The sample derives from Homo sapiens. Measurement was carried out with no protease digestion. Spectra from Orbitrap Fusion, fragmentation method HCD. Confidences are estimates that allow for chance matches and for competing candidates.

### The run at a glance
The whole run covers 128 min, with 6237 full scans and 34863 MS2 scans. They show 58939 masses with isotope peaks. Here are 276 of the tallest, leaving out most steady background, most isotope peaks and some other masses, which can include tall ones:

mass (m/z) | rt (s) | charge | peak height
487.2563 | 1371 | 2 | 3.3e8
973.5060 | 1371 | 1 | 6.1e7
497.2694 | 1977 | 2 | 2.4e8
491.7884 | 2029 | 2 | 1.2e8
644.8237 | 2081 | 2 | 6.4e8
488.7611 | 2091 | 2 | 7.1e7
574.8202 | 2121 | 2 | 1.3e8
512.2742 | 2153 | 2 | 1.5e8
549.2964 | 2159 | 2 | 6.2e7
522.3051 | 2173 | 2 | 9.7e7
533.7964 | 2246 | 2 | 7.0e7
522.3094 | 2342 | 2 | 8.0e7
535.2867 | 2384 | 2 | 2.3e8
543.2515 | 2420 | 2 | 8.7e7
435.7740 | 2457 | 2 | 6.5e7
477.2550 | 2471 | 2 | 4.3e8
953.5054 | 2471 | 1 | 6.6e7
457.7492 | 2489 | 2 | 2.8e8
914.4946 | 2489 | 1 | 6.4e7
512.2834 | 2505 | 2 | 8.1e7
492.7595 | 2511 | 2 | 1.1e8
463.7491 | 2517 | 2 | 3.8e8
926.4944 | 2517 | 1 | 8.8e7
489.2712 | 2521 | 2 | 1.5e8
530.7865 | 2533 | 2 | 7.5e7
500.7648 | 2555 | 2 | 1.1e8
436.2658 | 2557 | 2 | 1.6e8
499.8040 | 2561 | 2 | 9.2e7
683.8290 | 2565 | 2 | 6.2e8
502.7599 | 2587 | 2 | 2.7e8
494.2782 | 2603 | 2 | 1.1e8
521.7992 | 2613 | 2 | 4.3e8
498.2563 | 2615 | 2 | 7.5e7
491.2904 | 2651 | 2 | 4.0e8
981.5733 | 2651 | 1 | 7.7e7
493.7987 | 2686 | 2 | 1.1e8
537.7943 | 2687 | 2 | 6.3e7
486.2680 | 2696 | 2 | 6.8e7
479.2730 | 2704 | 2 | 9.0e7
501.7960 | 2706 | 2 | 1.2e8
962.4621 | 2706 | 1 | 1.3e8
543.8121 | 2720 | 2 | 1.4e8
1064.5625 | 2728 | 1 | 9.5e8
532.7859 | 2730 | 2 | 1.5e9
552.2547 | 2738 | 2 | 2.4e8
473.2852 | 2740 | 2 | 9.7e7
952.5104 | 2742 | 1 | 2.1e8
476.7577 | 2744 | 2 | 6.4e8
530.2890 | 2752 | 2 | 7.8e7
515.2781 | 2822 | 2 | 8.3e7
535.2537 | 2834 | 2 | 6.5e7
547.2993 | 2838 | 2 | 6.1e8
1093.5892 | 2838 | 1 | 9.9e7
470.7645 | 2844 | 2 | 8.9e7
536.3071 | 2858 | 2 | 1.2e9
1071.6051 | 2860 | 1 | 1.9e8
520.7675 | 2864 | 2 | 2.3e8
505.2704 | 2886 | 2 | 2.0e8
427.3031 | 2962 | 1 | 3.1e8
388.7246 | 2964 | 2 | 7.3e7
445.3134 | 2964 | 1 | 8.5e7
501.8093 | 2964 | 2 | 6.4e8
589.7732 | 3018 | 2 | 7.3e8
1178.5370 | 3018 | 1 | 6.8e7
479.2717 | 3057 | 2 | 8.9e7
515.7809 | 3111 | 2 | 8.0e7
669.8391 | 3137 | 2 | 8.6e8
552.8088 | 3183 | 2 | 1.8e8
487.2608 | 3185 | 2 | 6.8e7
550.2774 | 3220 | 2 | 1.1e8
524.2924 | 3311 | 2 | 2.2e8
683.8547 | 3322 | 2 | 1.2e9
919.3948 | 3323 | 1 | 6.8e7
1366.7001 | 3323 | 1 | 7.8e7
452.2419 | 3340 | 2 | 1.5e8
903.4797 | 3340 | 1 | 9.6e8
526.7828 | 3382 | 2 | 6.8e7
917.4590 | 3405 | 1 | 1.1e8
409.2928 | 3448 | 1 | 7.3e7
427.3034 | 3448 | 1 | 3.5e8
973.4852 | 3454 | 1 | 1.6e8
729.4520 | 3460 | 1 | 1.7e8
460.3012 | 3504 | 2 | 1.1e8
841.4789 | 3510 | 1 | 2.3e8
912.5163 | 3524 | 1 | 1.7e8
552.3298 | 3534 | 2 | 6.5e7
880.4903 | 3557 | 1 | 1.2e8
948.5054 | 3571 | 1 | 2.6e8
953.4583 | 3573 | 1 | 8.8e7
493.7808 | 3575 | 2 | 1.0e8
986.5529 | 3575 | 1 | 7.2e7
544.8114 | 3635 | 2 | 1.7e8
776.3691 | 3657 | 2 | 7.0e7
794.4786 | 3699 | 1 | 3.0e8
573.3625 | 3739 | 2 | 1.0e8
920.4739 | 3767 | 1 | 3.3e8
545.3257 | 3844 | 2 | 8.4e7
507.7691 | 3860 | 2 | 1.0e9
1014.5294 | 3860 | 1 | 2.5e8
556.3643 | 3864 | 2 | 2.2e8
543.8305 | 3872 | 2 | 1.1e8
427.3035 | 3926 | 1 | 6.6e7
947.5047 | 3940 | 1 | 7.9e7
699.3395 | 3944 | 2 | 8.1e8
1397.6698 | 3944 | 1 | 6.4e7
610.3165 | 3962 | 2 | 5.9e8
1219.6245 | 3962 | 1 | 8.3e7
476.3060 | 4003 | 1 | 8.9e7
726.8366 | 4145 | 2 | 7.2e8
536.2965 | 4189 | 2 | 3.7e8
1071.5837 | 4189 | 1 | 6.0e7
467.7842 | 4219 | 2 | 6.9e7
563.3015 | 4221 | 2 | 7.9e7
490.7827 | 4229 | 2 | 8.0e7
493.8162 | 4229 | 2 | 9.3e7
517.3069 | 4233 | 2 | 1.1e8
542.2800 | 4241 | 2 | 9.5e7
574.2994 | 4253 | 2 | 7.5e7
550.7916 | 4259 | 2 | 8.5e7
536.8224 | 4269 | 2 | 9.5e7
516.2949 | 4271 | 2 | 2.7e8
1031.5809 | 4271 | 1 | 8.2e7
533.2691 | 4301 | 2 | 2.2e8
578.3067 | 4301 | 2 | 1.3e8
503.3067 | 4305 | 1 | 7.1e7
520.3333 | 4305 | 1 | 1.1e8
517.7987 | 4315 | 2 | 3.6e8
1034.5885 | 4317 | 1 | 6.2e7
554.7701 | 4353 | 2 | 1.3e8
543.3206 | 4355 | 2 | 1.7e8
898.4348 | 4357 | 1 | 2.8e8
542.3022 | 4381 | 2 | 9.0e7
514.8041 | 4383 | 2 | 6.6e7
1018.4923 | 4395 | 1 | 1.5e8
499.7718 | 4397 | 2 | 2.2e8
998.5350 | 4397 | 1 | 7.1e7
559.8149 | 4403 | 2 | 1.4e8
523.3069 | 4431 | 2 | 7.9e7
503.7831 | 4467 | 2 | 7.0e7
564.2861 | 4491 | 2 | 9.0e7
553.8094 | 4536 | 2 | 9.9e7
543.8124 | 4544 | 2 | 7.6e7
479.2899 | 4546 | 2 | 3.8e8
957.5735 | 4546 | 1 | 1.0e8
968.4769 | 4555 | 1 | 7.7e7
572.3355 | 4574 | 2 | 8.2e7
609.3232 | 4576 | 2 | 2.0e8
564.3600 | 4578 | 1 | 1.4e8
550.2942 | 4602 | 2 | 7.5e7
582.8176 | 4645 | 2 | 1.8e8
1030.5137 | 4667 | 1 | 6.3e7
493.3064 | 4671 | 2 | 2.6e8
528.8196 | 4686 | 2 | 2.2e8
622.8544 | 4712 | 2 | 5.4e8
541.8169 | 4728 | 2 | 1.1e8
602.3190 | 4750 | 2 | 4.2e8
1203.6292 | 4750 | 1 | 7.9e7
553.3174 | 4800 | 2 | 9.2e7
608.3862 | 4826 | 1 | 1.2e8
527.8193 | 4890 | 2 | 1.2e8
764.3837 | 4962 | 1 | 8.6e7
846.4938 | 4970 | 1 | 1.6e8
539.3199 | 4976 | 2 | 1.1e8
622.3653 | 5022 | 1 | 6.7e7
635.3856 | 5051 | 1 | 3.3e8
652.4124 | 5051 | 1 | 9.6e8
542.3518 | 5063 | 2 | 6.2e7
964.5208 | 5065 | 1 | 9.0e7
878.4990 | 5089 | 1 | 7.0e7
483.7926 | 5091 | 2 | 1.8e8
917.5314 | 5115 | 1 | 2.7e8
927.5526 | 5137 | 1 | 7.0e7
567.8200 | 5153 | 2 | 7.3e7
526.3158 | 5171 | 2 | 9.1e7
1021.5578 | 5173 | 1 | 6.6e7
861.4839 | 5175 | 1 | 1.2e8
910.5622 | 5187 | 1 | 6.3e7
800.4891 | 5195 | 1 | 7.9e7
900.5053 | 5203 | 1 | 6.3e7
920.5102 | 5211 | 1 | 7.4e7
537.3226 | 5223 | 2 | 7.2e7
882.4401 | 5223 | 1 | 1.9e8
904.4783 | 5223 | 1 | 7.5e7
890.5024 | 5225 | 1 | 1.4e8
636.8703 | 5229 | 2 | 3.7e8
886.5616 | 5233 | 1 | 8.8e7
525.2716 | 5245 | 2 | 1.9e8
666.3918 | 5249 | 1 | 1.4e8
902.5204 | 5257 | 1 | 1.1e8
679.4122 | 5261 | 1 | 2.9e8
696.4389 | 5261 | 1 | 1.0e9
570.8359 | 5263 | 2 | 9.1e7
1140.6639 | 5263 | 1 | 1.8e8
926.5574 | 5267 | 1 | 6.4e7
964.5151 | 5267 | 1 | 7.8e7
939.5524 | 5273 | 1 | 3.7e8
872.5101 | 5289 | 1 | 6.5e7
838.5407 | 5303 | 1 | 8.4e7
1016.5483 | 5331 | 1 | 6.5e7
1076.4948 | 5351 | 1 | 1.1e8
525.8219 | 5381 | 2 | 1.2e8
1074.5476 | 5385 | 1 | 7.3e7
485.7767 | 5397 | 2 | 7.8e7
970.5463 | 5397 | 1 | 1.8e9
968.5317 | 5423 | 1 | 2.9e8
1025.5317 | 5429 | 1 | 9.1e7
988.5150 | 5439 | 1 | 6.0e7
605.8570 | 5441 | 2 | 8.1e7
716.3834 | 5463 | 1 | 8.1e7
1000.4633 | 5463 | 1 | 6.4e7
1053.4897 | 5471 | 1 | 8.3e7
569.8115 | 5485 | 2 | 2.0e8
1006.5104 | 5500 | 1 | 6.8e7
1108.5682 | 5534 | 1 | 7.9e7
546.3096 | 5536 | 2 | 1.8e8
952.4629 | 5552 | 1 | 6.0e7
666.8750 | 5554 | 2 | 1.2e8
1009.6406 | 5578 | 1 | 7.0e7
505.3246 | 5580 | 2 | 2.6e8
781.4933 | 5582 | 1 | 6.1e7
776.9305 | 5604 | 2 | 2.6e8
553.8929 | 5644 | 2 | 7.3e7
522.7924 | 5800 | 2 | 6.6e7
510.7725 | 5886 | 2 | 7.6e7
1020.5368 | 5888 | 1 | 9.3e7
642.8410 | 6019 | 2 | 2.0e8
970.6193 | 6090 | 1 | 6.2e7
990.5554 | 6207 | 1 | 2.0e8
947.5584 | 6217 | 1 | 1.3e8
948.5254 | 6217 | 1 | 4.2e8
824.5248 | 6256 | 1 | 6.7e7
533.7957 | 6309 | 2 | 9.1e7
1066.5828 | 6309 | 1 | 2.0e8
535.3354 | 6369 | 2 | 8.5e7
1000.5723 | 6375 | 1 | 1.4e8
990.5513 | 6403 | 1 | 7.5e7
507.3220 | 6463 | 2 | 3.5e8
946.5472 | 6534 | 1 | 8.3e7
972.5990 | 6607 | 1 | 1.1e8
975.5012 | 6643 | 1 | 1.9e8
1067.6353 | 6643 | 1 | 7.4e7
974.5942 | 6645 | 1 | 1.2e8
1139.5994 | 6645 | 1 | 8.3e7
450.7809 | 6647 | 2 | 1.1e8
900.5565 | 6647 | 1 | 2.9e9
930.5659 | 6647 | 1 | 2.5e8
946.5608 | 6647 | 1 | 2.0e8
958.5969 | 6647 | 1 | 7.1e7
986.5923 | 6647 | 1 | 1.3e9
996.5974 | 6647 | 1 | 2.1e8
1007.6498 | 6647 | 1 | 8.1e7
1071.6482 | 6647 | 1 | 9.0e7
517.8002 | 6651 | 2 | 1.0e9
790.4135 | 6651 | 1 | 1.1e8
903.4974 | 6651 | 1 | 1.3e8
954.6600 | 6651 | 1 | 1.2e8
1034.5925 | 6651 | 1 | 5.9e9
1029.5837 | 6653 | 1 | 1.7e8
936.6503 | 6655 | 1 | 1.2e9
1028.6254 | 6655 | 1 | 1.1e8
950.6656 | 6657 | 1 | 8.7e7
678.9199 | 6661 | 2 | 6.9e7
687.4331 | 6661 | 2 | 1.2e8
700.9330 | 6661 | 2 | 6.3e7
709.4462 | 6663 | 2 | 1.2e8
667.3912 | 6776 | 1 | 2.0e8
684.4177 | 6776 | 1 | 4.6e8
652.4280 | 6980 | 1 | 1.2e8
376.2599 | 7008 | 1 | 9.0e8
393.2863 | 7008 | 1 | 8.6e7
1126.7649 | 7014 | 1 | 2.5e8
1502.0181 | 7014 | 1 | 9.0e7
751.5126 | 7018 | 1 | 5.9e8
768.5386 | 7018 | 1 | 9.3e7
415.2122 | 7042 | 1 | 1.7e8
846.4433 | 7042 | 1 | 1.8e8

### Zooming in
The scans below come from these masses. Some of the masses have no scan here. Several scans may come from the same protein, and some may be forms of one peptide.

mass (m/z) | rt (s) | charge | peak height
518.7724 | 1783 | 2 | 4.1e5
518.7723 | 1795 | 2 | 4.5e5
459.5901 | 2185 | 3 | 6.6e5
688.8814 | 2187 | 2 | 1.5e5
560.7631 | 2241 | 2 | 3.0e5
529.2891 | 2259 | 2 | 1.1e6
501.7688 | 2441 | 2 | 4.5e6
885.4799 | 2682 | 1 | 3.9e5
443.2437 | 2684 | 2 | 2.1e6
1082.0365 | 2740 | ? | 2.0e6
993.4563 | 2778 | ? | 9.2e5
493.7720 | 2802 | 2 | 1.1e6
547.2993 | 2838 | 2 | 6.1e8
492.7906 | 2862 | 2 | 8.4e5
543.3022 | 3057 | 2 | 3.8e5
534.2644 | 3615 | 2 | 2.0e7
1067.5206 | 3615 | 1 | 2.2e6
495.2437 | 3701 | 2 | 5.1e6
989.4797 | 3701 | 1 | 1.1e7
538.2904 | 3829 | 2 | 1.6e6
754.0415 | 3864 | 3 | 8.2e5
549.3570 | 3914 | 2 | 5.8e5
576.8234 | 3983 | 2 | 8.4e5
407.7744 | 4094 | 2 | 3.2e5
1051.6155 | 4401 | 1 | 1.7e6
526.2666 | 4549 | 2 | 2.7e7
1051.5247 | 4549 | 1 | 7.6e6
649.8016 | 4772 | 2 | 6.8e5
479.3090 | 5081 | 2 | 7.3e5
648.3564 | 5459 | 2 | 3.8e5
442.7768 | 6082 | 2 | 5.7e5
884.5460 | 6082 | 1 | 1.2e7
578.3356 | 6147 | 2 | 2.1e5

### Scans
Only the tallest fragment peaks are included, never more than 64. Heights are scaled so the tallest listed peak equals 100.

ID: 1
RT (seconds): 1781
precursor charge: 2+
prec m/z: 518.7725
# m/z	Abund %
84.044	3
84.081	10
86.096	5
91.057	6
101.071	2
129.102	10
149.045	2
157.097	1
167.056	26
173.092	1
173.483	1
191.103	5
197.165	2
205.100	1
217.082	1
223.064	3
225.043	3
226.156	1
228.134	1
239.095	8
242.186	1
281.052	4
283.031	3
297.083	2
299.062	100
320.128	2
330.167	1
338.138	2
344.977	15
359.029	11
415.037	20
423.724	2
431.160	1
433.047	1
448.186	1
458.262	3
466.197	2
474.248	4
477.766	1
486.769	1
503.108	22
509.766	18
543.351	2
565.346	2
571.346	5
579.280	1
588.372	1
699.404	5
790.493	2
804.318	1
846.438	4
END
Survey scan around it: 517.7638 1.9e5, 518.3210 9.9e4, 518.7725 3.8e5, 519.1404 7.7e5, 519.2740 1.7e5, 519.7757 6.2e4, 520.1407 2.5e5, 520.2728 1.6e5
Assignment: KISEIQM[Oxidation]TA
Est. probability: 99%
Fragment annotation: {"84.044": "E-H2O immonium", "84.081": "K-NH3 immonium", "86.096": "L/I immonium", "101.071": "Q immonium", "173.092": "y(2)-H2O", "191.103": "y(2)", "242.186": "b(2)", "320.128": "y(3)-H2O", "338.138": "y(3)", "423.724": "b(7) 2+", "448.186": "y(4)-H2O", "458.262": "b(4)", "466.197": "y(4)", "474.248": "b(8) 2+", "486.769": "prec-CH4SO 2+", "509.766": "prec-H2O 2+", "543.351": "a(5)", "571.346": "b(5)", "579.280": "y(5)", "699.404": "b(6)", "846.438": "b(7)"}

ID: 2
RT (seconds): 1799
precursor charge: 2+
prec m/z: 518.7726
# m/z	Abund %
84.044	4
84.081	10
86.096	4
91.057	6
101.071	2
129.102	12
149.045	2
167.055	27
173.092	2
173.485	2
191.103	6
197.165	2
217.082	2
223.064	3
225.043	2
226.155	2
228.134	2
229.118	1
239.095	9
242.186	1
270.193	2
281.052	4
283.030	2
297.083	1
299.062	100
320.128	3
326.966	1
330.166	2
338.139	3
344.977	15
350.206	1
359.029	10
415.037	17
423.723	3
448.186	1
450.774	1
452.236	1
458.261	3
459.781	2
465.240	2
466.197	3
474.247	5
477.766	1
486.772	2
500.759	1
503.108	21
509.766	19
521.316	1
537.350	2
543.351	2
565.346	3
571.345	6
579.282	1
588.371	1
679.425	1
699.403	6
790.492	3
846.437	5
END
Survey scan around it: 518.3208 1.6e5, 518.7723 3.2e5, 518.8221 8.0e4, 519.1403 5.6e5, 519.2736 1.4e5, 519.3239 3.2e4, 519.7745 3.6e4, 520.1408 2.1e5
The same precursor as scan 1 and at about the same time. Shared peaks include scan 1's b(6), b(7), b(7) 2+, b(8) 2+, y(2), y(3), y(4) and y(5).
Assignment: KISEIQM[Oxidation]TA
Est. probability: 99%
Fragment annotation: {"84.044": "E-H2O immonium", "84.081": "K-NH3 immonium", "86.096": "L/I immonium", "101.071": "Q immonium", "173.092": "y(2)-H2O", "191.103": "y(2)", "242.186": "b(2)", "320.128": "y(3)-H2O", "330.166": "internal ISE", "338.139": "y(3)", "350.206": "b(6) 2+", "423.723": "b(7) 2+", "448.186": "y(4)-H2O", "458.261": "b(4)", "465.240": "b(8)-H2O 2+", "466.197": "y(4)", "474.247": "b(8) 2+", "486.772": "prec-CH4SO 2+", "509.766": "prec-H2O 2+", "543.351": "a(5)", "571.345": "b(5)", "579.282": "y(5)", "699.403": "b(6)", "846.437": "b(7)"}

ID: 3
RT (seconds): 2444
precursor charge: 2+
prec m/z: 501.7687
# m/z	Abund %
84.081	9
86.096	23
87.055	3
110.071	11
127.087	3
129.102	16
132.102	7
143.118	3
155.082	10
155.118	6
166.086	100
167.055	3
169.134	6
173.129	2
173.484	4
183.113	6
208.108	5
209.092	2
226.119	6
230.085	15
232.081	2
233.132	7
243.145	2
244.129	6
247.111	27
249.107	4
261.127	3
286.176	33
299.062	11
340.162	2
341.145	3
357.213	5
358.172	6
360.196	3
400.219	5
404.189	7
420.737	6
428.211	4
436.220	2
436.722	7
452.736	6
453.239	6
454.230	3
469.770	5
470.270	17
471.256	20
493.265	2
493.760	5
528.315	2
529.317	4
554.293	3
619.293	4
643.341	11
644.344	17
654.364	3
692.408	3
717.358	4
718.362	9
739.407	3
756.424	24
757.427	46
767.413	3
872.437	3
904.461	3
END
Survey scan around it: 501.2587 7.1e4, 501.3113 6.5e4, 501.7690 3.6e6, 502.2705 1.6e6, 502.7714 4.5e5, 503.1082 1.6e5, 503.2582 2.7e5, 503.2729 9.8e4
Assignment: VM[Oxidation]IDKNPGI
Est. probability: 99%
Fragment annotation: {"84.081": "K-NH3 immonium", "86.096": "L/I immonium", "87.055": "N immonium", "132.102": "y(1)", "183.113": "b(2)-CH4SO", "247.111": "b(2)", "286.176": "y(3)", "357.213": "internal IDK", "358.172": "internal DKN", "360.196": "b(3)", "400.219": "y(4)", "436.220": "b(8) 2+", "469.770": "prec-CH4SO 2+", "471.256": "internal IDKN", "528.315": "y(5)", "643.341": "y(6)", "717.358": "b(6)", "756.424": "y(7)"}

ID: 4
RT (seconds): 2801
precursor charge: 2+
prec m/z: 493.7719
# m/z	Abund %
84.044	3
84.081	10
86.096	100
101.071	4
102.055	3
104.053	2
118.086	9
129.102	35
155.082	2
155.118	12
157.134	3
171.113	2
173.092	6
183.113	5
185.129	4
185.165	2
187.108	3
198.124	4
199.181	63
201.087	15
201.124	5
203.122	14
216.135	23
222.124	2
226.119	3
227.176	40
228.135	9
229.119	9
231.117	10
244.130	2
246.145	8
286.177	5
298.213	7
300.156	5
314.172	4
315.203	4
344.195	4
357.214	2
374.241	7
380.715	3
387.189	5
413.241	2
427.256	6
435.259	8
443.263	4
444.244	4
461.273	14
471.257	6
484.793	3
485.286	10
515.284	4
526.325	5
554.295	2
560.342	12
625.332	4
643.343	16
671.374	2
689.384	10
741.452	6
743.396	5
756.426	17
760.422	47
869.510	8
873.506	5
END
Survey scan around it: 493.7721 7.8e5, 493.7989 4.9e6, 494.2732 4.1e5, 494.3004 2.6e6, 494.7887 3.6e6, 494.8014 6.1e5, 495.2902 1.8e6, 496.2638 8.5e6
Against scan 3, this peptide measures about 15.99 Da lighter. Shared peaks include that scan's y(3), y(6) and y(7). Shifted by that mass: that scan's b(2) to 231.117.
Assignment: VMIDKNPGI
Est. probability: 98%
Fragment annotation: {"84.081": "K-NH3 immonium", "86.096": "L/I immonium", "104.053": "M immonium", "171.113": "y(2)-H2O", "203.122": "a(2)", "231.117": "b(2)", "286.177": "y(3)", "357.214": "internal IDK", "471.257": "internal IDKN", "625.332": "y(6)-H2O", "643.343": "y(6)", "756.426": "y(7)"}
Likely also present: LLAEVSKQV/2 at m/z 493.80, with y(1) 118.086, b(2) 227.176, y(2) 246.145, b(3) 298.213, y(3) 374.241, b(4) 427.256, y(4) 461.273, b(5) 526.325, y(5) 560.342, y(6) 689.384, b(7) 741.452, y(7) 760.422, b(8) 869.510, y(8) 873.506

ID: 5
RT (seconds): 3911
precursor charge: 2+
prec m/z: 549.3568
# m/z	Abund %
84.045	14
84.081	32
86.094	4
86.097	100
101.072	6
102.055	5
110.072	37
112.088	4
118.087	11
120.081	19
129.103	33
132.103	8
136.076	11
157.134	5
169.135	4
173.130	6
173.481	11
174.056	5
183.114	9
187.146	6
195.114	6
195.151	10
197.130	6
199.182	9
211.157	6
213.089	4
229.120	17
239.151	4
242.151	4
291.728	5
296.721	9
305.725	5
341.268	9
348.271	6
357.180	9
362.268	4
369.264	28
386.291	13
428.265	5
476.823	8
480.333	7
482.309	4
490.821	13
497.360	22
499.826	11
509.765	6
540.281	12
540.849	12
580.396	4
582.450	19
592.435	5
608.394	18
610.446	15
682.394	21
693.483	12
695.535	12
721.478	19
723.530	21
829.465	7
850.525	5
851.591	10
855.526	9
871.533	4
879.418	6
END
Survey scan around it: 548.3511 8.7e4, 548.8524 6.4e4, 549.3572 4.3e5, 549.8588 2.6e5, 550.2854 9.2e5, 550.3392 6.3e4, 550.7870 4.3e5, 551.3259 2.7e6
Assignment: RVLKILQEV
Est. probability: 99%
Fragment annotation: {"84.045": "E-H2O immonium", "84.081": "K-NH3 immonium", "86.097": "L/I immonium", "101.072": "Q immonium", "102.055": "E immonium", "112.088": "R-NH3 immonium", "118.087": "y(1)", "229.120": "y(2)-H2O", "239.151": "b(2)-NH3", "296.721": "b(5)-H2O 2+", "305.725": "b(5) 2+", "341.268": "a(3)", "357.180": "y(3)-H2O", "362.268": "b(6) 2+", "369.264": "b(3)", "480.333": "b(4)-NH3", "482.309": "b(8)-NH3 2+", "490.821": "b(8) 2+", "497.360": "b(4)", "540.849": "prec-NH3 2+", "582.450": "a(5)", "592.435": "b(5)-H2O", "610.446": "b(5)", "695.535": "a(6)", "723.530": "b(6)", "851.591": "b(7)"}

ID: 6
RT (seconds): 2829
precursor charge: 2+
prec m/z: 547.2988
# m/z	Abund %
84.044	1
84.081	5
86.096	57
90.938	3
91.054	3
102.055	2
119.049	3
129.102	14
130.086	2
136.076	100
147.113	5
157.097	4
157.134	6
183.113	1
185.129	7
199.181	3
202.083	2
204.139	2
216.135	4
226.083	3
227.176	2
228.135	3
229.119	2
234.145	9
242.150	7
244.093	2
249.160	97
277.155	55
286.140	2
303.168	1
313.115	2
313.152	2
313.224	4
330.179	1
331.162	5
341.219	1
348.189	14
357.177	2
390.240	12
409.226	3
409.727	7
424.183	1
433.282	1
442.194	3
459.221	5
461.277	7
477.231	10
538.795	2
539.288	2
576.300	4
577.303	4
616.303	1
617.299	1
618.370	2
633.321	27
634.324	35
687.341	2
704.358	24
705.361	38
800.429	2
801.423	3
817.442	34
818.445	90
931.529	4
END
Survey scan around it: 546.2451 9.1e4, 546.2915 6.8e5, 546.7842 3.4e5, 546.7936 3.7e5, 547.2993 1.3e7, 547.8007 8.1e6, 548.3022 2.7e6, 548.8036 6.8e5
Assignment: none found

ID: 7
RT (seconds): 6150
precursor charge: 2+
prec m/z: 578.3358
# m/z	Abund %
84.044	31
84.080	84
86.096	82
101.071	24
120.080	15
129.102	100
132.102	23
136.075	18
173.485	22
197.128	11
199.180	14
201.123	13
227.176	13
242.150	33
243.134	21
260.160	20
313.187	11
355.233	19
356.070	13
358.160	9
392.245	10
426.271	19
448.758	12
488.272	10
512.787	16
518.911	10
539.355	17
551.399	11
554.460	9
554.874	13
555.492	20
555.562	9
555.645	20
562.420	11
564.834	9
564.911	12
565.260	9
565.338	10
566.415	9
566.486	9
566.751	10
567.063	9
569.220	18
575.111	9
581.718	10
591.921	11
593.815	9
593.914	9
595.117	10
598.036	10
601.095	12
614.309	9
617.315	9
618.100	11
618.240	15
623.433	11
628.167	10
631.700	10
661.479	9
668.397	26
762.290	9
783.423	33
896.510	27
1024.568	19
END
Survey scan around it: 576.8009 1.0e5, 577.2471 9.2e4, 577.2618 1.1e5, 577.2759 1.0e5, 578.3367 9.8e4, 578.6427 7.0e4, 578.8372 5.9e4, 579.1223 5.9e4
Assignment: ILQALEDIQL
Est. probability: 98%
Fragment annotation: {"84.044": "E-H2O immonium", "86.096": "L/I immonium", "101.071": "Q immonium", "132.102": "y(1)", "199.180": "a(2)", "227.176": "b(2)", "242.150": "y(2)-H2O", "243.134": "y(2)-NH3", "260.160": "y(2)", "313.187": "internal LQA", "355.233": "b(3)", "358.160": "internal LED", "426.271": "b(4)", "488.272": "y(4)", "539.355": "b(5)", "617.315": "y(5)", "668.397": "b(6)", "783.423": "b(7)", "896.510": "b(8)", "1024.568": "b(9)"}

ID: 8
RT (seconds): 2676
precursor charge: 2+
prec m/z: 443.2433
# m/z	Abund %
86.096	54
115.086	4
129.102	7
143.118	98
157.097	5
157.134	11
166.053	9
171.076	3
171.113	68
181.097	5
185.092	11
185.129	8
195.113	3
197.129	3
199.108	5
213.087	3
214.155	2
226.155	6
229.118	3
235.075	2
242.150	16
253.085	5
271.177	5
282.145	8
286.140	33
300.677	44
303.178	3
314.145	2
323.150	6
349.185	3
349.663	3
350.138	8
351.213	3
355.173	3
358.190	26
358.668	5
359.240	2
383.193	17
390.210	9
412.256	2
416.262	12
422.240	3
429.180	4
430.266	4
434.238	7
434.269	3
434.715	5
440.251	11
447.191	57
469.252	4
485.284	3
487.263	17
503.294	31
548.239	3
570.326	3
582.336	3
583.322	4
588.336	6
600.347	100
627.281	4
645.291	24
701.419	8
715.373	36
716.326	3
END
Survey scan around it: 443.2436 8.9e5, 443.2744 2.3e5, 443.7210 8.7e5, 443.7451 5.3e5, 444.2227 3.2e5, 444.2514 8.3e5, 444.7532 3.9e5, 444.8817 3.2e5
Assignment: GLDPSGARL
Est. probability: 99%
Fragment annotation: {"86.096": "L/I immonium", "143.118": "a(2)", "157.097": "internal PS-CO", "171.113": "b(2)", "185.092": "internal PS", "213.087": "internal DP", "229.118": "internal LD", "271.177": "y(2)-NH3", "286.140": "b(3)", "300.677": "y(6) 2+", "349.185": "y(7)-H2O 2+", "358.190": "y(7) 2+", "359.240": "y(3)", "383.193": "b(4)", "416.262": "y(4)", "434.238": "prec-H2O 2+", "469.252": "internal PSGAR", "485.284": "y(5)-H2O", "503.294": "y(5)", "582.336": "y(6)-H2O", "583.322": "y(6)-NH3", "600.347": "y(6)", "715.373": "y(7)"}
Likely also present: GLAPTPPSM[Oxidation]/2 at m/z 443.72, with y(1) 166.053, b(3) 242.150, y(2) 253.085, y(3) 350.138, b(5) 440.251, y(4) 447.191, y(5) 548.239, y(6) 645.291, y(7) 716.326

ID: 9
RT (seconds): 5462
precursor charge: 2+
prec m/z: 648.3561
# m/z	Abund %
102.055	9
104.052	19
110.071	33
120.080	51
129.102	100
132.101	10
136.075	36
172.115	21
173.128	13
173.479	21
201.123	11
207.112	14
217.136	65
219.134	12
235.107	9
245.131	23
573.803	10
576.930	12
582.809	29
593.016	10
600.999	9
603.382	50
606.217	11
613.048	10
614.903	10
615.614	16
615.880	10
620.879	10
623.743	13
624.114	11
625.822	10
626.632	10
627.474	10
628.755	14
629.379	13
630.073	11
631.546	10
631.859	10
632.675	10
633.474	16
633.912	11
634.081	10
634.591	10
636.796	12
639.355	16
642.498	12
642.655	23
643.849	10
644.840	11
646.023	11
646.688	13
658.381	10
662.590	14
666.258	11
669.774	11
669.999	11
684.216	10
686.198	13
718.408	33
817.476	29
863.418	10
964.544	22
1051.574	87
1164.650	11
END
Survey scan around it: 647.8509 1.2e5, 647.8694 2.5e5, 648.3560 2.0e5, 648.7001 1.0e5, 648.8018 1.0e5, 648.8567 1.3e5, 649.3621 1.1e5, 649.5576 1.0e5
Assignment: MLSFVDTRTLL
Est. probability: 99%
Fragment annotation: {"104.052": "M immonium", "120.080": "F immonium", "132.101": "y(1)", "217.136": "a(2)", "245.131": "b(2)", "573.803": "b(10)-H2O 2+", "582.809": "b(10) 2+", "603.382": "y(5)", "718.408": "y(6)", "817.476": "y(7)", "964.544": "y(8)", "1051.574": "y(9)", "1164.650": "y(10)"}

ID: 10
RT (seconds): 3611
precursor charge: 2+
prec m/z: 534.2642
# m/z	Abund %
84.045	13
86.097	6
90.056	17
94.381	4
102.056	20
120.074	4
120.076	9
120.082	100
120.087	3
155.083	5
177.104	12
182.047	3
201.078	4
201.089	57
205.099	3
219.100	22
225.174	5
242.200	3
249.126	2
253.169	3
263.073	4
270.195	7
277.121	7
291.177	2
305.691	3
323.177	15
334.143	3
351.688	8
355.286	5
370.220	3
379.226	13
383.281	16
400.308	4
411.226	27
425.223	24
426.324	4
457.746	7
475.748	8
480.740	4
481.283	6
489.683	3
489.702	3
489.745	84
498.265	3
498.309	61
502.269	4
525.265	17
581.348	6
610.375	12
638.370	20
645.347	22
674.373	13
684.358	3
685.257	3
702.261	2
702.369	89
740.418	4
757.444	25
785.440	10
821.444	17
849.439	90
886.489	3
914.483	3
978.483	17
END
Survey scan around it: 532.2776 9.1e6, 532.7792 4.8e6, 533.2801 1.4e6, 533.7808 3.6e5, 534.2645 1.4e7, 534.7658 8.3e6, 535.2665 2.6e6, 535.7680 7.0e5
Assignment: RLLDM[Oxidation]GFEA
Est. probability: 99%
Fragment annotation: {"84.045": "E-H2O immonium", "86.097": "L/I immonium", "90.056": "y(1)", "102.056": "E immonium", "120.082": "F immonium", "177.104": "internal GF-CO", "201.089": "y(2)-H2O", "205.099": "internal GF", "219.100": "y(2)", "242.200": "a(2)", "249.126": "internal FE-CO", "253.169": "b(2)-NH3", "263.073": "internal DM[Oxidation]", "270.195": "b(2)", "277.121": "internal FE", "323.177": "b(5) 2+", "334.143": "internal GFE", "351.688": "b(6) 2+", "355.286": "a(3)", "383.281": "b(3)", "425.223": "b(7) 2+", "480.740": "b(8)-H2O 2+", "481.283": "b(4)-NH3", "489.745": "b(8) 2+", "498.309": "b(4)", "502.269": "prec-CH4SO 2+", "525.265": "prec-H2O 2+", "581.348": "b(5)-CH4SO", "638.370": "b(6)-CH4SO", "645.347": "b(5)", "674.373": "a(6)", "684.358": "b(6)-H2O", "685.257": "y(6)", "702.369": "b(6)", "785.440": "b(7)-CH4SO", "821.444": "a(7)", "849.439": "b(7)", "914.483": "b(8)-CH4SO", "978.483": "b(8)"}

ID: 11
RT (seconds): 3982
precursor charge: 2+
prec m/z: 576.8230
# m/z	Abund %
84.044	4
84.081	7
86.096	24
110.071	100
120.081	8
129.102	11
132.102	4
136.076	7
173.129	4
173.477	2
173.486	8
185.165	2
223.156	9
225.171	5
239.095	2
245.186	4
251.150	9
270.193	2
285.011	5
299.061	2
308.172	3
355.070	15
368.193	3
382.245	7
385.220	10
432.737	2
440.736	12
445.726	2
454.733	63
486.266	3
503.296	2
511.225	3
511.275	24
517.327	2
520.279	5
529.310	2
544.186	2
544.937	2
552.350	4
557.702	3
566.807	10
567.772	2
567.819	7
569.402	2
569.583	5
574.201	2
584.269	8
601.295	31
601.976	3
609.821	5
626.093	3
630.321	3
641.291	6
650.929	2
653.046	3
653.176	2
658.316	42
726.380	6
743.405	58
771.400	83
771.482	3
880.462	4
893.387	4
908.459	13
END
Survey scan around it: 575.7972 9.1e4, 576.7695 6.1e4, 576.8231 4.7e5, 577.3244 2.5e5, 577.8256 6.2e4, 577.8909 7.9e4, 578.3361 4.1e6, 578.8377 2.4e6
Assignment: RLDTDGIHLL
Est. probability: 99%
Fragment annotation: {"86.096": "L/I immonium", "110.071": "H immonium", "132.102": "y(1)", "223.156": "internal IH-CO", "245.186": "y(2)", "251.150": "internal IH", "270.193": "b(2)", "308.172": "internal GIH", "368.193": "b(3)-NH3", "382.245": "y(3)", "385.220": "b(3)", "445.726": "b(8)-H2O 2+", "454.733": "b(8) 2+", "486.266": "b(4)", "511.275": "b(9) 2+", "552.350": "y(5)", "567.819": "prec-H2O 2+", "584.269": "b(5)-NH3", "601.295": "b(5)", "630.321": "a(6)", "641.291": "b(6)-NH3", "658.316": "b(6)", "743.405": "a(7)", "771.400": "b(7)", "880.462": "a(8)", "908.459": "b(8)"}

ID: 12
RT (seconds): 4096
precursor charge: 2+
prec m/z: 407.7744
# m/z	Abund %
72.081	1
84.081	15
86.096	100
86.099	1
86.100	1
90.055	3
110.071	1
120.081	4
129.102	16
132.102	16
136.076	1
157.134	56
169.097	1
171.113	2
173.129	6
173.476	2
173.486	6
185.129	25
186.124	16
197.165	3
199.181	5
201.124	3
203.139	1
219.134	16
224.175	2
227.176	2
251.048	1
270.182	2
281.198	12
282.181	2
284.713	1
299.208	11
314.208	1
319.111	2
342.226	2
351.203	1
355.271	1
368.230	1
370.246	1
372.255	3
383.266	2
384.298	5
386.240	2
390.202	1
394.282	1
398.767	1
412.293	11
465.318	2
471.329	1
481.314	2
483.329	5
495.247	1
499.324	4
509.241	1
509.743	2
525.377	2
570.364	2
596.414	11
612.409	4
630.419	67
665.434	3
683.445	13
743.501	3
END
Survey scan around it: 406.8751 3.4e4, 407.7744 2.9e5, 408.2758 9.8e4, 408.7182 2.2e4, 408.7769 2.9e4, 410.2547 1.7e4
Assignment: ALGKLISI
Est. probability: 95%
Fragment annotation: {"84.081": "K-NH3 immonium", "86.096": "L/I immonium", "132.102": "y(1)", "157.134": "a(2)", "171.113": "internal LG", "185.129": "b(2)", "186.124": "internal GK", "199.181": "internal LI-CO", "201.124": "y(2)-H2O", "219.134": "y(2)", "227.176": "internal LI", "299.208": "internal LGK", "314.208": "y(3)-H2O", "342.226": "b(7) 2+", "355.271": "internal KLI", "370.246": "b(4)", "372.255": "y(7) 2+", "398.767": "prec-H2O 2+", "412.293": "internal LGKL", "465.318": "b(5)-H2O", "483.329": "b(5)", "596.414": "b(6)", "612.409": "y(6)-H2O", "630.419": "y(6)", "665.434": "b(7)-H2O", "683.445": "b(7)", "743.501": "y(7)"}

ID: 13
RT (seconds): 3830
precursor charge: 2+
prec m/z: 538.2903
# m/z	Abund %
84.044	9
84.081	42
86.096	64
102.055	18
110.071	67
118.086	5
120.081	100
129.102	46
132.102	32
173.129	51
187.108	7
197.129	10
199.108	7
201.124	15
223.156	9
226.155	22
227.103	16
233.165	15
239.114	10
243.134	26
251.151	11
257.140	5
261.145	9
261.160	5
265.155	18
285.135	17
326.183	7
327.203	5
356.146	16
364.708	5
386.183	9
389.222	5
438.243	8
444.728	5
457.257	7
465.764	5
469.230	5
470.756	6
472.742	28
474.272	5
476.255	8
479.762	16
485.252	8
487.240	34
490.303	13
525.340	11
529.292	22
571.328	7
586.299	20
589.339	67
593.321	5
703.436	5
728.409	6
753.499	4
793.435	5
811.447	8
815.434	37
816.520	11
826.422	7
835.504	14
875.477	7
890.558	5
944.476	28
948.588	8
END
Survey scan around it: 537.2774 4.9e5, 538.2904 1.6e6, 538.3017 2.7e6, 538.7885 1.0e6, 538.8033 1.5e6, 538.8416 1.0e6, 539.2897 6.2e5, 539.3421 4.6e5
Assignment: KM[Oxidation]LSLPEEL
Est. probability: 99%
Fragment annotation: {"84.044": "E-H2O immonium", "84.081": "K-NH3 immonium", "86.096": "L/I immonium", "102.055": "E immonium", "132.102": "y(1)", "243.134": "y(2)-H2O", "261.145": "y(2)", "356.146": "internal PEE", "389.222": "b(3)", "469.230": "y(4)-H2O", "472.742": "b(8) 2+", "476.255": "b(4)", "487.240": "y(4)", "525.340": "b(5)-CH4SO", "571.328": "b(5)-H2O", "589.339": "b(5)", "815.434": "b(7)", "944.476": "b(8)"}
Likely also present: SLFHTPKFV/2 at m/z 538.30, with y(1) 118.086, b(2) 201.124, y(2) 265.155, b(4) 485.252, y(4) 490.303, b(5) 586.299, y(6) 728.409, b(7) 811.447, y(7) 875.477

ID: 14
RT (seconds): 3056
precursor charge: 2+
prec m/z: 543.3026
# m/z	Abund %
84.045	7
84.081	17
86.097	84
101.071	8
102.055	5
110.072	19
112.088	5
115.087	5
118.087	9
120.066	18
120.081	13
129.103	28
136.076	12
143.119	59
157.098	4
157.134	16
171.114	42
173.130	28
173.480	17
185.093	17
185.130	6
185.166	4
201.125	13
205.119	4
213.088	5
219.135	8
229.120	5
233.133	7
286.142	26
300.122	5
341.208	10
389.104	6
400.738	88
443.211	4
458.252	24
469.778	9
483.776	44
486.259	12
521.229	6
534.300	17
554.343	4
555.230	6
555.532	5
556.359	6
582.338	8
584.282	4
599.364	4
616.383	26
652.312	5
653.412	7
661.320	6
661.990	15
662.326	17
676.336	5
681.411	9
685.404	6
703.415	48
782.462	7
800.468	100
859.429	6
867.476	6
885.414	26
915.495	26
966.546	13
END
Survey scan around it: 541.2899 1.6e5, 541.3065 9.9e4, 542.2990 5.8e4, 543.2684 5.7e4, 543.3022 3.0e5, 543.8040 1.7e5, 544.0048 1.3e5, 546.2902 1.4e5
Compared with scan 8, the neutral mass is about 200.12 Da heavier. Recurring here: scan 8's b(2) and b(3). Moved by the same mass, divided by the ion's charge: scan 8's y(4) to 616.383 (y(6) here), y(5) to 703.415 (y(7) here), y(6) to 800.468 (y(8) here), y(6) 2+ to 400.738 (y(8) 2+ here), y(7) to 915.495 (y(9) here).
Assignment: GLDPSGARLVT
Est. probability: 95%
Fragment annotation: {"86.097": "L/I immonium", "102.055": "y(1)-H2O", "112.088": "R-NH3 immonium", "120.066": "y(1)", "143.119": "a(2)", "157.098": "internal PS-CO", "171.114": "b(2)", "185.093": "internal PS", "201.125": "y(2)-H2O", "213.088": "internal DP", "219.135": "y(2)", "229.120": "internal LD", "286.142": "b(3)", "300.122": "internal DPS", "400.738": "y(8) 2+", "458.252": "y(9) 2+", "483.776": "b(10) 2+", "534.300": "prec-H2O 2+", "582.338": "internal PSGARL", "616.383": "y(6)", "685.404": "y(7)-H2O", "703.415": "y(7)", "782.462": "y(8)-H2O", "800.468": "y(8)", "867.476": "b(9)", "915.495": "y(9)", "966.546": "b(10)"}

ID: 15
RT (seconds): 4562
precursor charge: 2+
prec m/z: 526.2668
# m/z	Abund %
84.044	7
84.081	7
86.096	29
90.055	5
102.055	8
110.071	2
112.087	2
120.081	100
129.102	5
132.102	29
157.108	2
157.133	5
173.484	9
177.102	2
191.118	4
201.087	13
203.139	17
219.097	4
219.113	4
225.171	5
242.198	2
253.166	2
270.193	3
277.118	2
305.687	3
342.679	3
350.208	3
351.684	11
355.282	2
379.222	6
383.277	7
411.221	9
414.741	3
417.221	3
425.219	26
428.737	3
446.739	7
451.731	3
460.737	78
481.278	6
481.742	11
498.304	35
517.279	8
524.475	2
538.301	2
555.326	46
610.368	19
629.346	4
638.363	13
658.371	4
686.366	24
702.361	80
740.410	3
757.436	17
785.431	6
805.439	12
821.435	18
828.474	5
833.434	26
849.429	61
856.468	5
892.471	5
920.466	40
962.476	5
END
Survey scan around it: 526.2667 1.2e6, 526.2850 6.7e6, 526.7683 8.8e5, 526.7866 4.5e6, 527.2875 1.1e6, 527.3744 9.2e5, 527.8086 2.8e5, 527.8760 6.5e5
Relative to scan 10, the neutral mass is about 15.99 Da lighter. Recurring here: that scan's b(2), b(3), b(4), y(1) and y(2). Shifted by that mass, divided by the ion's charge: that scan's b(5) to 629.346, b(6) to 686.366, b(7) to 833.434, b(7) 2+ to 417.221, b(8) to 962.476.
Assignment: RLLDMGFEA
Est. probability: 99%
Fragment annotation: {"84.044": "E-H2O immonium", "86.096": "L/I immonium", "90.055": "y(1)", "102.055": "E immonium", "112.087": "R-NH3 immonium", "120.081": "F immonium", "201.087": "y(2)-H2O", "219.097": "y(2)", "242.198": "a(2)", "253.166": "b(2)-NH3", "270.193": "b(2)", "355.282": "a(3)", "383.277": "b(3)", "417.221": "b(7) 2+", "481.278": "b(4)-NH3", "481.742": "b(8) 2+", "498.304": "b(4)", "629.346": "b(5)", "658.371": "a(6)", "686.366": "b(6)", "805.439": "a(7)", "833.434": "b(7)", "962.476": "b(8)"}

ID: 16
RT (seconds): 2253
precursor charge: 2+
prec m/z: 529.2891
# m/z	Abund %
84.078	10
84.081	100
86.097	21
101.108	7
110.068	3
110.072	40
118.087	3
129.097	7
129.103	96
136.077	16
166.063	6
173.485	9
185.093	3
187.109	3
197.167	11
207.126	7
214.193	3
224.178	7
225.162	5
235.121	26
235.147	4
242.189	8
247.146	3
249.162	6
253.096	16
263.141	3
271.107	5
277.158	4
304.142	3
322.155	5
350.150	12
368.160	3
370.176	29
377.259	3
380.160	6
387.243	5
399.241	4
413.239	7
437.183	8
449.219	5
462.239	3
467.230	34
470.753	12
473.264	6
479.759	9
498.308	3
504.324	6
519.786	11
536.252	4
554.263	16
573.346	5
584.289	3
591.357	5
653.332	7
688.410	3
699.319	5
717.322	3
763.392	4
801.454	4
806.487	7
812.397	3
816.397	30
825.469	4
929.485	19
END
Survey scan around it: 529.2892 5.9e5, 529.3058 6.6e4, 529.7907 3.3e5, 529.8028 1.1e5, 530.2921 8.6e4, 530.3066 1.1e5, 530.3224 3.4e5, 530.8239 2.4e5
Assignment: KLYVSPHDV
Est. probability: 99%
Fragment annotation: {"84.081": "K-NH3 immonium", "86.097": "L/I immonium", "101.108": "a(1)", "110.072": "H immonium", "118.087": "y(1)", "136.077": "Y immonium", "185.093": "internal SP", "187.109": "internal VS", "207.126": "internal PH-CO", "214.193": "a(2)", "224.178": "b(2)-H2O", "225.162": "b(2)-NH3", "235.121": "internal PH", "235.147": "internal YV-CO", "242.189": "b(2)", "249.162": "internal LY-CO", "253.096": "internal HD", "263.141": "internal YV", "277.158": "internal LY", "304.142": "internal SPH-H2O", "322.155": "internal SPH", "350.150": "internal PHD", "370.176": "y(3)", "377.259": "a(3)", "387.243": "b(3)-H2O", "413.239": "b(7) 2+", "437.183": "internal SPHD", "449.219": "y(4)-H2O", "462.239": "b(8)-NH3 2+", "467.230": "y(4)", "470.753": "b(8) 2+", "504.324": "b(4)", "536.252": "y(5)-H2O", "554.263": "y(5)", "573.346": "b(5)-H2O", "591.357": "b(5)", "653.332": "y(6)", "688.410": "b(6)", "816.397": "y(7)", "825.469": "b(7)", "929.485": "y(8)"}

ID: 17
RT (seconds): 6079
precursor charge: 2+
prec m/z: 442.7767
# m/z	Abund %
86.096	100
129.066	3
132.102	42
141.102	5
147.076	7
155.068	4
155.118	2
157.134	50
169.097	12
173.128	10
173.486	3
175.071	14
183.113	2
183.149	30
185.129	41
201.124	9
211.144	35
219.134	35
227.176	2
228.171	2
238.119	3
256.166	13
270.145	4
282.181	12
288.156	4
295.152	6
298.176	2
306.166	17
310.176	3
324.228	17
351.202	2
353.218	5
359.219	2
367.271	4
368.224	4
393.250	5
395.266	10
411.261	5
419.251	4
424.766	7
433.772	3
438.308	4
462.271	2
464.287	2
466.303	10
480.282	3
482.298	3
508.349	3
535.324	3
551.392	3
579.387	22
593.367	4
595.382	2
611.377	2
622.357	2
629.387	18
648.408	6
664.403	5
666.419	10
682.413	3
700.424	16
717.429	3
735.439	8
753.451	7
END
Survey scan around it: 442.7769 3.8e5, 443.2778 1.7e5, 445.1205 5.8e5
Assignment: ALAPLLSSL
Est. probability: 99%
Fragment annotation: {"86.096": "L/I immonium", "132.102": "y(1)", "141.102": "internal AP-CO", "147.076": "internal SS-CO", "157.134": "a(2)", "169.097": "internal AP", "175.071": "internal SS", "183.149": "internal PL-CO", "185.129": "b(2)", "201.124": "y(2)-H2O", "211.144": "internal PL", "219.134": "y(2)", "227.176": "internal LL", "228.171": "a(3)", "256.166": "b(3)", "282.181": "internal LAP", "288.156": "y(3)-H2O", "306.166": "y(3)", "324.228": "internal PLL", "353.218": "b(4)", "395.266": "internal LAPL", "411.261": "internal PLLS", "419.251": "y(4)", "433.772": "prec-H2O 2+", "438.308": "a(5)", "466.303": "b(5)", "551.392": "a(6)", "579.387": "b(6)", "611.377": "y(6)-H2O", "629.387": "y(6)", "648.408": "b(7)-H2O", "666.419": "b(7)", "682.413": "y(7)-H2O", "700.424": "y(7)", "735.439": "b(8)-H2O", "753.451": "b(8)"}

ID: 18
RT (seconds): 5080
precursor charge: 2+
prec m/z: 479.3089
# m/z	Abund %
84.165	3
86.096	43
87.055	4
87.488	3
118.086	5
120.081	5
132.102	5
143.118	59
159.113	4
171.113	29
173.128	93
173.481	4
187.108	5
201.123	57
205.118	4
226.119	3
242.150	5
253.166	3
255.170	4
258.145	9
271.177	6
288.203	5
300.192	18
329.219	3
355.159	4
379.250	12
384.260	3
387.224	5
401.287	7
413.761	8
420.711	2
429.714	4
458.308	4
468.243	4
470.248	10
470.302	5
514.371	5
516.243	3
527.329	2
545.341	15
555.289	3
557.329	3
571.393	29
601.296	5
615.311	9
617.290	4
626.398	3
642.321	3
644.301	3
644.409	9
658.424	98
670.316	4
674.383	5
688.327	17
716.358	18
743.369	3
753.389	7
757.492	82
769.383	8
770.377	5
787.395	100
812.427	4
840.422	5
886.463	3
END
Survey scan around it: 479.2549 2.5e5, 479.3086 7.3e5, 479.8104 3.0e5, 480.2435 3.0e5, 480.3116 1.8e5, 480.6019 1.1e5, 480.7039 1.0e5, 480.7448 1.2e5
Assignment: SLVSGLIRL
Est. probability: 99%
Fragment annotation: {"86.096": "L/I immonium", "132.102": "y(1)", "143.118": "internal GL-CO", "159.113": "internal VS-CO", "171.113": "internal GL", "173.128": "a(2)", "187.108": "internal VS", "201.123": "b(2)", "258.145": "internal SGL", "271.177": "y(2)-NH3", "288.203": "y(2)", "300.192": "b(3)", "379.250": "y(7) 2+", "384.260": "y(3)-NH3", "387.224": "b(4)", "401.287": "y(3)", "413.761": "b(8) 2+", "470.302": "prec-H2O 2+", "514.371": "y(4)", "557.329": "b(6)", "571.393": "y(5)", "658.424": "y(6)", "757.492": "y(7)"}

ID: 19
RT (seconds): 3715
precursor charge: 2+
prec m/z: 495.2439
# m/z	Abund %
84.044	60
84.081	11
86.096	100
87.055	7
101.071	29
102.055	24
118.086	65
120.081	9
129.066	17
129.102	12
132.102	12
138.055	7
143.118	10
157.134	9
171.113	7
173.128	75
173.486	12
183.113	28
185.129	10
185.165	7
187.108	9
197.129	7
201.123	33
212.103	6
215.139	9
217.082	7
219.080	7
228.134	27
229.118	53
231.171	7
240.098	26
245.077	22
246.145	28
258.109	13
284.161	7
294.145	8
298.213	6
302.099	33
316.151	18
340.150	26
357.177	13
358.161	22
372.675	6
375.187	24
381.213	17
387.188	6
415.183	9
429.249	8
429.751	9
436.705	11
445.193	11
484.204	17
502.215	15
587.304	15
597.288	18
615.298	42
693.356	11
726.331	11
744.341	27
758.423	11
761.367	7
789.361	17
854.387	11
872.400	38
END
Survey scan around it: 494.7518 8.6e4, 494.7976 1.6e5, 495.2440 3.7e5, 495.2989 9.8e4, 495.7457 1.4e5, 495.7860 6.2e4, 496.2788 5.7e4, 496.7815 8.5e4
Assignment: SLDEGIEQV
Est. probability: 99%
Fragment annotation: {"84.044": "E-H2O immonium", "86.096": "L/I immonium", "101.071": "Q immonium", "102.055": "E immonium", "118.086": "y(1)", "143.118": "internal GI-CO", "171.113": "internal GI", "173.128": "a(2)", "183.113": "b(2)-H2O", "201.123": "b(2)", "217.082": "internal DE-CO", "228.134": "y(2)-H2O", "229.118": "y(2)-NH3", "240.098": "internal EQ-H2O", "245.077": "internal DE", "246.145": "y(2)", "258.109": "internal EQ", "302.099": "internal DEG", "316.151": "b(3)", "357.177": "y(3)-H2O", "358.161": "y(3)-NH3", "375.187": "y(3)", "415.183": "internal LDEG", "445.193": "b(4)", "484.204": "b(5)-H2O", "502.215": "b(5)", "587.304": "a(6)", "597.288": "b(6)-H2O", "615.298": "b(6)", "726.331": "b(7)-H2O", "744.341": "b(7)", "789.361": "y(7)", "854.387": "b(8)-H2O", "872.400": "b(8)"}

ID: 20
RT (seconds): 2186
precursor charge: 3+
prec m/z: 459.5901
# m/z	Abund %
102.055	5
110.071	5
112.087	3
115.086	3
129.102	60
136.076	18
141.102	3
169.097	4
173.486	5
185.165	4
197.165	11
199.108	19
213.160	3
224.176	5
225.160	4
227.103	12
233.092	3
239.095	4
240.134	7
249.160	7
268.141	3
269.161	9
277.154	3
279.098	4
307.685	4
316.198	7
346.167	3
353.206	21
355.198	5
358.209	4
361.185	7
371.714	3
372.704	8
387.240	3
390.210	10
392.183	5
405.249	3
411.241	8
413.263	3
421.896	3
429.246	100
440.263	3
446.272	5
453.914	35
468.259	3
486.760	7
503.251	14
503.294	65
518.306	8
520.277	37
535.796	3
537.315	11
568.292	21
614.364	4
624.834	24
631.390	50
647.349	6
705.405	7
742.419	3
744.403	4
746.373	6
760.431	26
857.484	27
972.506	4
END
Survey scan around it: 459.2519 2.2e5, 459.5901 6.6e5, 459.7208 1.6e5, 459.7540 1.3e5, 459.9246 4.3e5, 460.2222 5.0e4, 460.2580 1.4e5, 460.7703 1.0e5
Assignment: KLYDPEKGARSL
Est. probability: 99%
Fragment annotation: {"102.055": "E immonium", "112.087": "R-NH3 immonium", "136.076": "Y immonium", "199.108": "internal PE-CO", "224.176": "b(2)-H2O", "225.160": "b(2)-NH3", "227.103": "internal PE", "249.160": "internal LY-CO", "277.154": "internal LY", "279.098": "internal YD", "307.685": "y(6)-NH3 2+", "316.198": "y(6) 2+", "355.198": "internal PEK", "358.209": "y(3)-NH3", "371.714": "y(7)-H2O 2+", "387.240": "b(3)-H2O", "392.183": "internal LYD", "405.249": "b(3)", "413.263": "internal KGAR", "429.246": "y(8) 2+", "446.272": "y(4)", "453.914": "prec-NH3 3+", "486.760": "y(9) 2+", "503.251": "b(4)-NH3", "503.294": "y(5)", "520.277": "b(4)", "568.292": "y(10) 2+", "614.364": "y(6)-NH3", "624.834": "y(11) 2+", "631.390": "y(6)", "742.419": "y(7)-H2O", "746.373": "b(6)", "760.431": "y(7)", "857.484": "y(8)", "972.506": "y(9)"}

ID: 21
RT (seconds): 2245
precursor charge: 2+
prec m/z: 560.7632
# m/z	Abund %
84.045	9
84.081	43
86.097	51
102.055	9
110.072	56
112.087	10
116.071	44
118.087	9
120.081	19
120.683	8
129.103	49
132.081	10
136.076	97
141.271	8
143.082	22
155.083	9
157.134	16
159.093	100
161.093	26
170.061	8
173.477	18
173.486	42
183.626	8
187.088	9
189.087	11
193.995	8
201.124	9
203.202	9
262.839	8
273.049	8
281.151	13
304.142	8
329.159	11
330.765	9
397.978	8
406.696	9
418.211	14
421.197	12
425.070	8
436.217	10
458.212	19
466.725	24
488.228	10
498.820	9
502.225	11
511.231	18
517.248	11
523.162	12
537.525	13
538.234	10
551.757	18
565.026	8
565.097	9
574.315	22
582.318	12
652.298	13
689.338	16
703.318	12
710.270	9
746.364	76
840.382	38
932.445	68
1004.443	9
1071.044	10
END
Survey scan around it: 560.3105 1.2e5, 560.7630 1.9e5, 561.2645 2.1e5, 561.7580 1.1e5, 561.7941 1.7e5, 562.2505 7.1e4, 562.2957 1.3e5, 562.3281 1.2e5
Assignment: STWGDRHYV
Est. probability: 99%
Fragment annotation: {"110.072": "H immonium", "112.087": "R-NH3 immonium", "118.087": "y(1)", "136.076": "Y immonium", "159.093": "W immonium", "161.093": "a(2)", "189.087": "b(2)", "281.151": "y(2)", "329.159": "internal GDR", "418.211": "y(3)", "458.212": "y(7)-NH3 2+", "466.725": "y(7) 2+", "502.225": "b(8) 2+", "517.248": "y(8) 2+", "551.757": "prec-H2O 2+", "574.315": "y(4)", "689.338": "y(5)", "703.318": "b(6)", "746.364": "y(6)", "840.382": "b(7)", "932.445": "y(7)"}

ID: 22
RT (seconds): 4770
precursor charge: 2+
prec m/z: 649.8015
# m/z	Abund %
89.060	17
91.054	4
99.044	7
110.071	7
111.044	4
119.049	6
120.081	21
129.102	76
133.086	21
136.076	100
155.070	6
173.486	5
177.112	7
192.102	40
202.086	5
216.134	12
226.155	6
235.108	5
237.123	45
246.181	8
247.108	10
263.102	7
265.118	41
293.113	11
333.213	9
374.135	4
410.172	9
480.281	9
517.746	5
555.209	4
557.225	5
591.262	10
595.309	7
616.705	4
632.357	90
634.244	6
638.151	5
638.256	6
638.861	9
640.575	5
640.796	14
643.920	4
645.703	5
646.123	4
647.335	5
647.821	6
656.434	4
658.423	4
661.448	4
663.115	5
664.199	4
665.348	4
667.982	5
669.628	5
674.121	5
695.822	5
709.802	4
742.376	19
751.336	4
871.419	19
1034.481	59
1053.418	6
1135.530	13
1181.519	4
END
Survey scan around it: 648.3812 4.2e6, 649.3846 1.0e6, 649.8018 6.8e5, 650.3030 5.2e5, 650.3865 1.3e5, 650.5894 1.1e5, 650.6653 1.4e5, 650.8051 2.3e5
Assignment: YTYEFDFSKV
Est. probability: 99%
Fragment annotation: {"120.081": "F immonium", "136.076": "Y immonium", "216.134": "internal SK", "235.108": "internal FS", "237.123": "a(2)", "246.181": "y(2)", "247.108": "b(2)-H2O", "263.102": "internal FD", "265.118": "b(2)", "293.113": "internal YE", "333.213": "y(3)", "410.172": "b(3)-H2O", "480.281": "y(4)", "517.746": "y(8) 2+", "555.209": "internal YEFD", "557.225": "b(4)", "591.262": "b(9) 2+", "595.309": "y(5)", "640.796": "prec-H2O 2+", "742.376": "y(6)", "871.419": "y(7)", "1034.481": "y(8)", "1053.418": "b(8)", "1135.530": "y(9)", "1181.519": "b(9)"}

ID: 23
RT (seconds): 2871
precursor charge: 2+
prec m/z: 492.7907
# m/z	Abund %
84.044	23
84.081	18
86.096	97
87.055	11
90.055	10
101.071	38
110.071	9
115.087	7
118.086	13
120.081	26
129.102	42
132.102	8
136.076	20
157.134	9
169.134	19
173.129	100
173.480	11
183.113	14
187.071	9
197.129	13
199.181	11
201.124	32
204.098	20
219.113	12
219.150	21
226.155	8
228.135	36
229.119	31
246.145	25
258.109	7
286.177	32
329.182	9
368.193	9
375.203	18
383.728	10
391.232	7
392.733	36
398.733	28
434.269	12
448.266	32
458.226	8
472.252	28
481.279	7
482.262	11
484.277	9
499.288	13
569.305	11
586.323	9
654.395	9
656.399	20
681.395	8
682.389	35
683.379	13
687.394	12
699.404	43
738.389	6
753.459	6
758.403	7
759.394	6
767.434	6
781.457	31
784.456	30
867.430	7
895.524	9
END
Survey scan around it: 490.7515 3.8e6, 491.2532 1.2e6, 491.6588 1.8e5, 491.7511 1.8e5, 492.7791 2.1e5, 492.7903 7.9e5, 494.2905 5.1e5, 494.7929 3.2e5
Assignment: SLQEKIPVA
Est. probability: 99%
Fragment annotation: {"84.044": "E-H2O immonium", "84.081": "K-NH3 immonium", "86.096": "L/I immonium", "90.055": "y(1)", "101.071": "Q immonium", "169.134": "internal PV-CO", "173.129": "a(2)", "183.113": "b(2)-H2O", "197.129": "internal PV", "201.124": "b(2)", "258.109": "internal QE", "286.177": "y(3)", "329.182": "b(3)", "383.728": "y(7)-H2O 2+", "392.733": "y(7) 2+", "398.733": "b(7) 2+", "448.266": "b(8) 2+", "458.226": "b(4)", "484.277": "prec-NH3 2+", "499.288": "internal LQEK", "586.323": "b(5)", "656.399": "y(6)", "681.395": "b(6)-H2O", "699.404": "b(6)", "767.434": "y(7)-NH3", "784.456": "y(7)", "895.524": "b(8)"}

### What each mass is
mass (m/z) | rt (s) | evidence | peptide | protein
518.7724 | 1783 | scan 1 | KISEIQM[Oxidation]TA | DST
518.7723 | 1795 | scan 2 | KISEIQM[Oxidation]TA | DST
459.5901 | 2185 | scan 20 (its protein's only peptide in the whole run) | KLYDPEKGARSL | PJA1 (rests on one peptide)
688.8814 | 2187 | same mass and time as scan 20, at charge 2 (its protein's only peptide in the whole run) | KLYDPEKGARSL | PJA1 (rests on one peptide)
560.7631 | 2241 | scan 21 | STWGDRHYV | KATNIP
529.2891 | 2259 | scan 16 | KLYVSPHDV | KATNIP
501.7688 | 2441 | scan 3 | VM[Oxidation]IDKNPGI | TRMT5
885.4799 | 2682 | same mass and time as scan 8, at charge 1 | GLDPSGARL | WDR70
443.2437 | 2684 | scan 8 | GLDPSGARL | WDR70
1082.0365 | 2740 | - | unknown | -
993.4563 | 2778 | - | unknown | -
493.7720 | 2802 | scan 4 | VMIDKNPGI | TRMT5
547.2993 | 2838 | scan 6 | unknown | -
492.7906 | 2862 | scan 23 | SLQEKIPVA | ELMO2
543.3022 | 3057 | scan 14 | GLDPSGARLVT | WDR70
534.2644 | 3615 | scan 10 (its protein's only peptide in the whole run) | RLLDM[Oxidation]GFEA | DDX55 (rests on one peptide)
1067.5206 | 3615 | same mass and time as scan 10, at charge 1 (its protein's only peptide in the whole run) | RLLDM[Oxidation]GFEA | DDX55 (rests on one peptide)
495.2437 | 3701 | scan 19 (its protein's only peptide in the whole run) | SLDEGIEQV | MITD1 (rests on one peptide)
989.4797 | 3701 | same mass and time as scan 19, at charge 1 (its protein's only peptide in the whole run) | SLDEGIEQV | MITD1 (rests on one peptide)
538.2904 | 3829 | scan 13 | KM[Oxidation]LSLPEEL | PDP1
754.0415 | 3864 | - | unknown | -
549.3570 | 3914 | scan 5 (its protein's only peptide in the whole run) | RVLKILQEV | PAFAH2 (rests on one peptide)
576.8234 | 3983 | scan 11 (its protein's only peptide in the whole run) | RLDTDGIHLL | CDK18 (rests on one peptide)
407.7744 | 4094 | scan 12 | ALGKLISI | GCN1
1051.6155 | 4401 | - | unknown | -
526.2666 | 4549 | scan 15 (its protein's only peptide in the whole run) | RLLDMGFEA | DDX55 (rests on one peptide)
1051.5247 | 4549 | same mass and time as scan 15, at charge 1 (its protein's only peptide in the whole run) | RLLDMGFEA | DDX55 (rests on one peptide)
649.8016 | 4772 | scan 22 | YTYEFDFSKV | TRMT5
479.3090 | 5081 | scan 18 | SLVSGLIRL | GCN1
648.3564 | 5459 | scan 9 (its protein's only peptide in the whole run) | MLSFVDTRTLL | COL1A2 (rests on one peptide)
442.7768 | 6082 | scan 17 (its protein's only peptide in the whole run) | ALAPLLSSL | ANKRD52 (rests on one peptide)
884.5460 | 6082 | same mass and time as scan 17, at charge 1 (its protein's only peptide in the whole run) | ALAPLLSSL | ANKRD52 (rests on one peptide)
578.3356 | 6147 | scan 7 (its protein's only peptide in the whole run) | ILQALEDIQL | TSPYL2 (rests on one peptide)

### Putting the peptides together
- Scans 3, 4 and 22: 2 peptides of tRNA (guanine(37)-N(1))-methyltransferase (TRMT5, Q32P41). These scans cover residues 225-233 and 270-279 of its 509 residues.
- Scans 8 and 14: 2 peptides of WD repeat-containing protein 70 (WDR70, Q9NW82). These scans cover residues 189-199 of its 654 residues.
- Scans 12 and 18: 2 peptides of Stalled ribosome sensor GCN1 (GCN1, Q92616). These scans cover residues 2192-2200 and 2370-2377 of its 2671 residues.
- Scans 16 and 21: 2 peptides of Katanin-interacting protein (KATNIP, O60303). These scans cover residues 507-515 and 983-991 of its 1618 residues.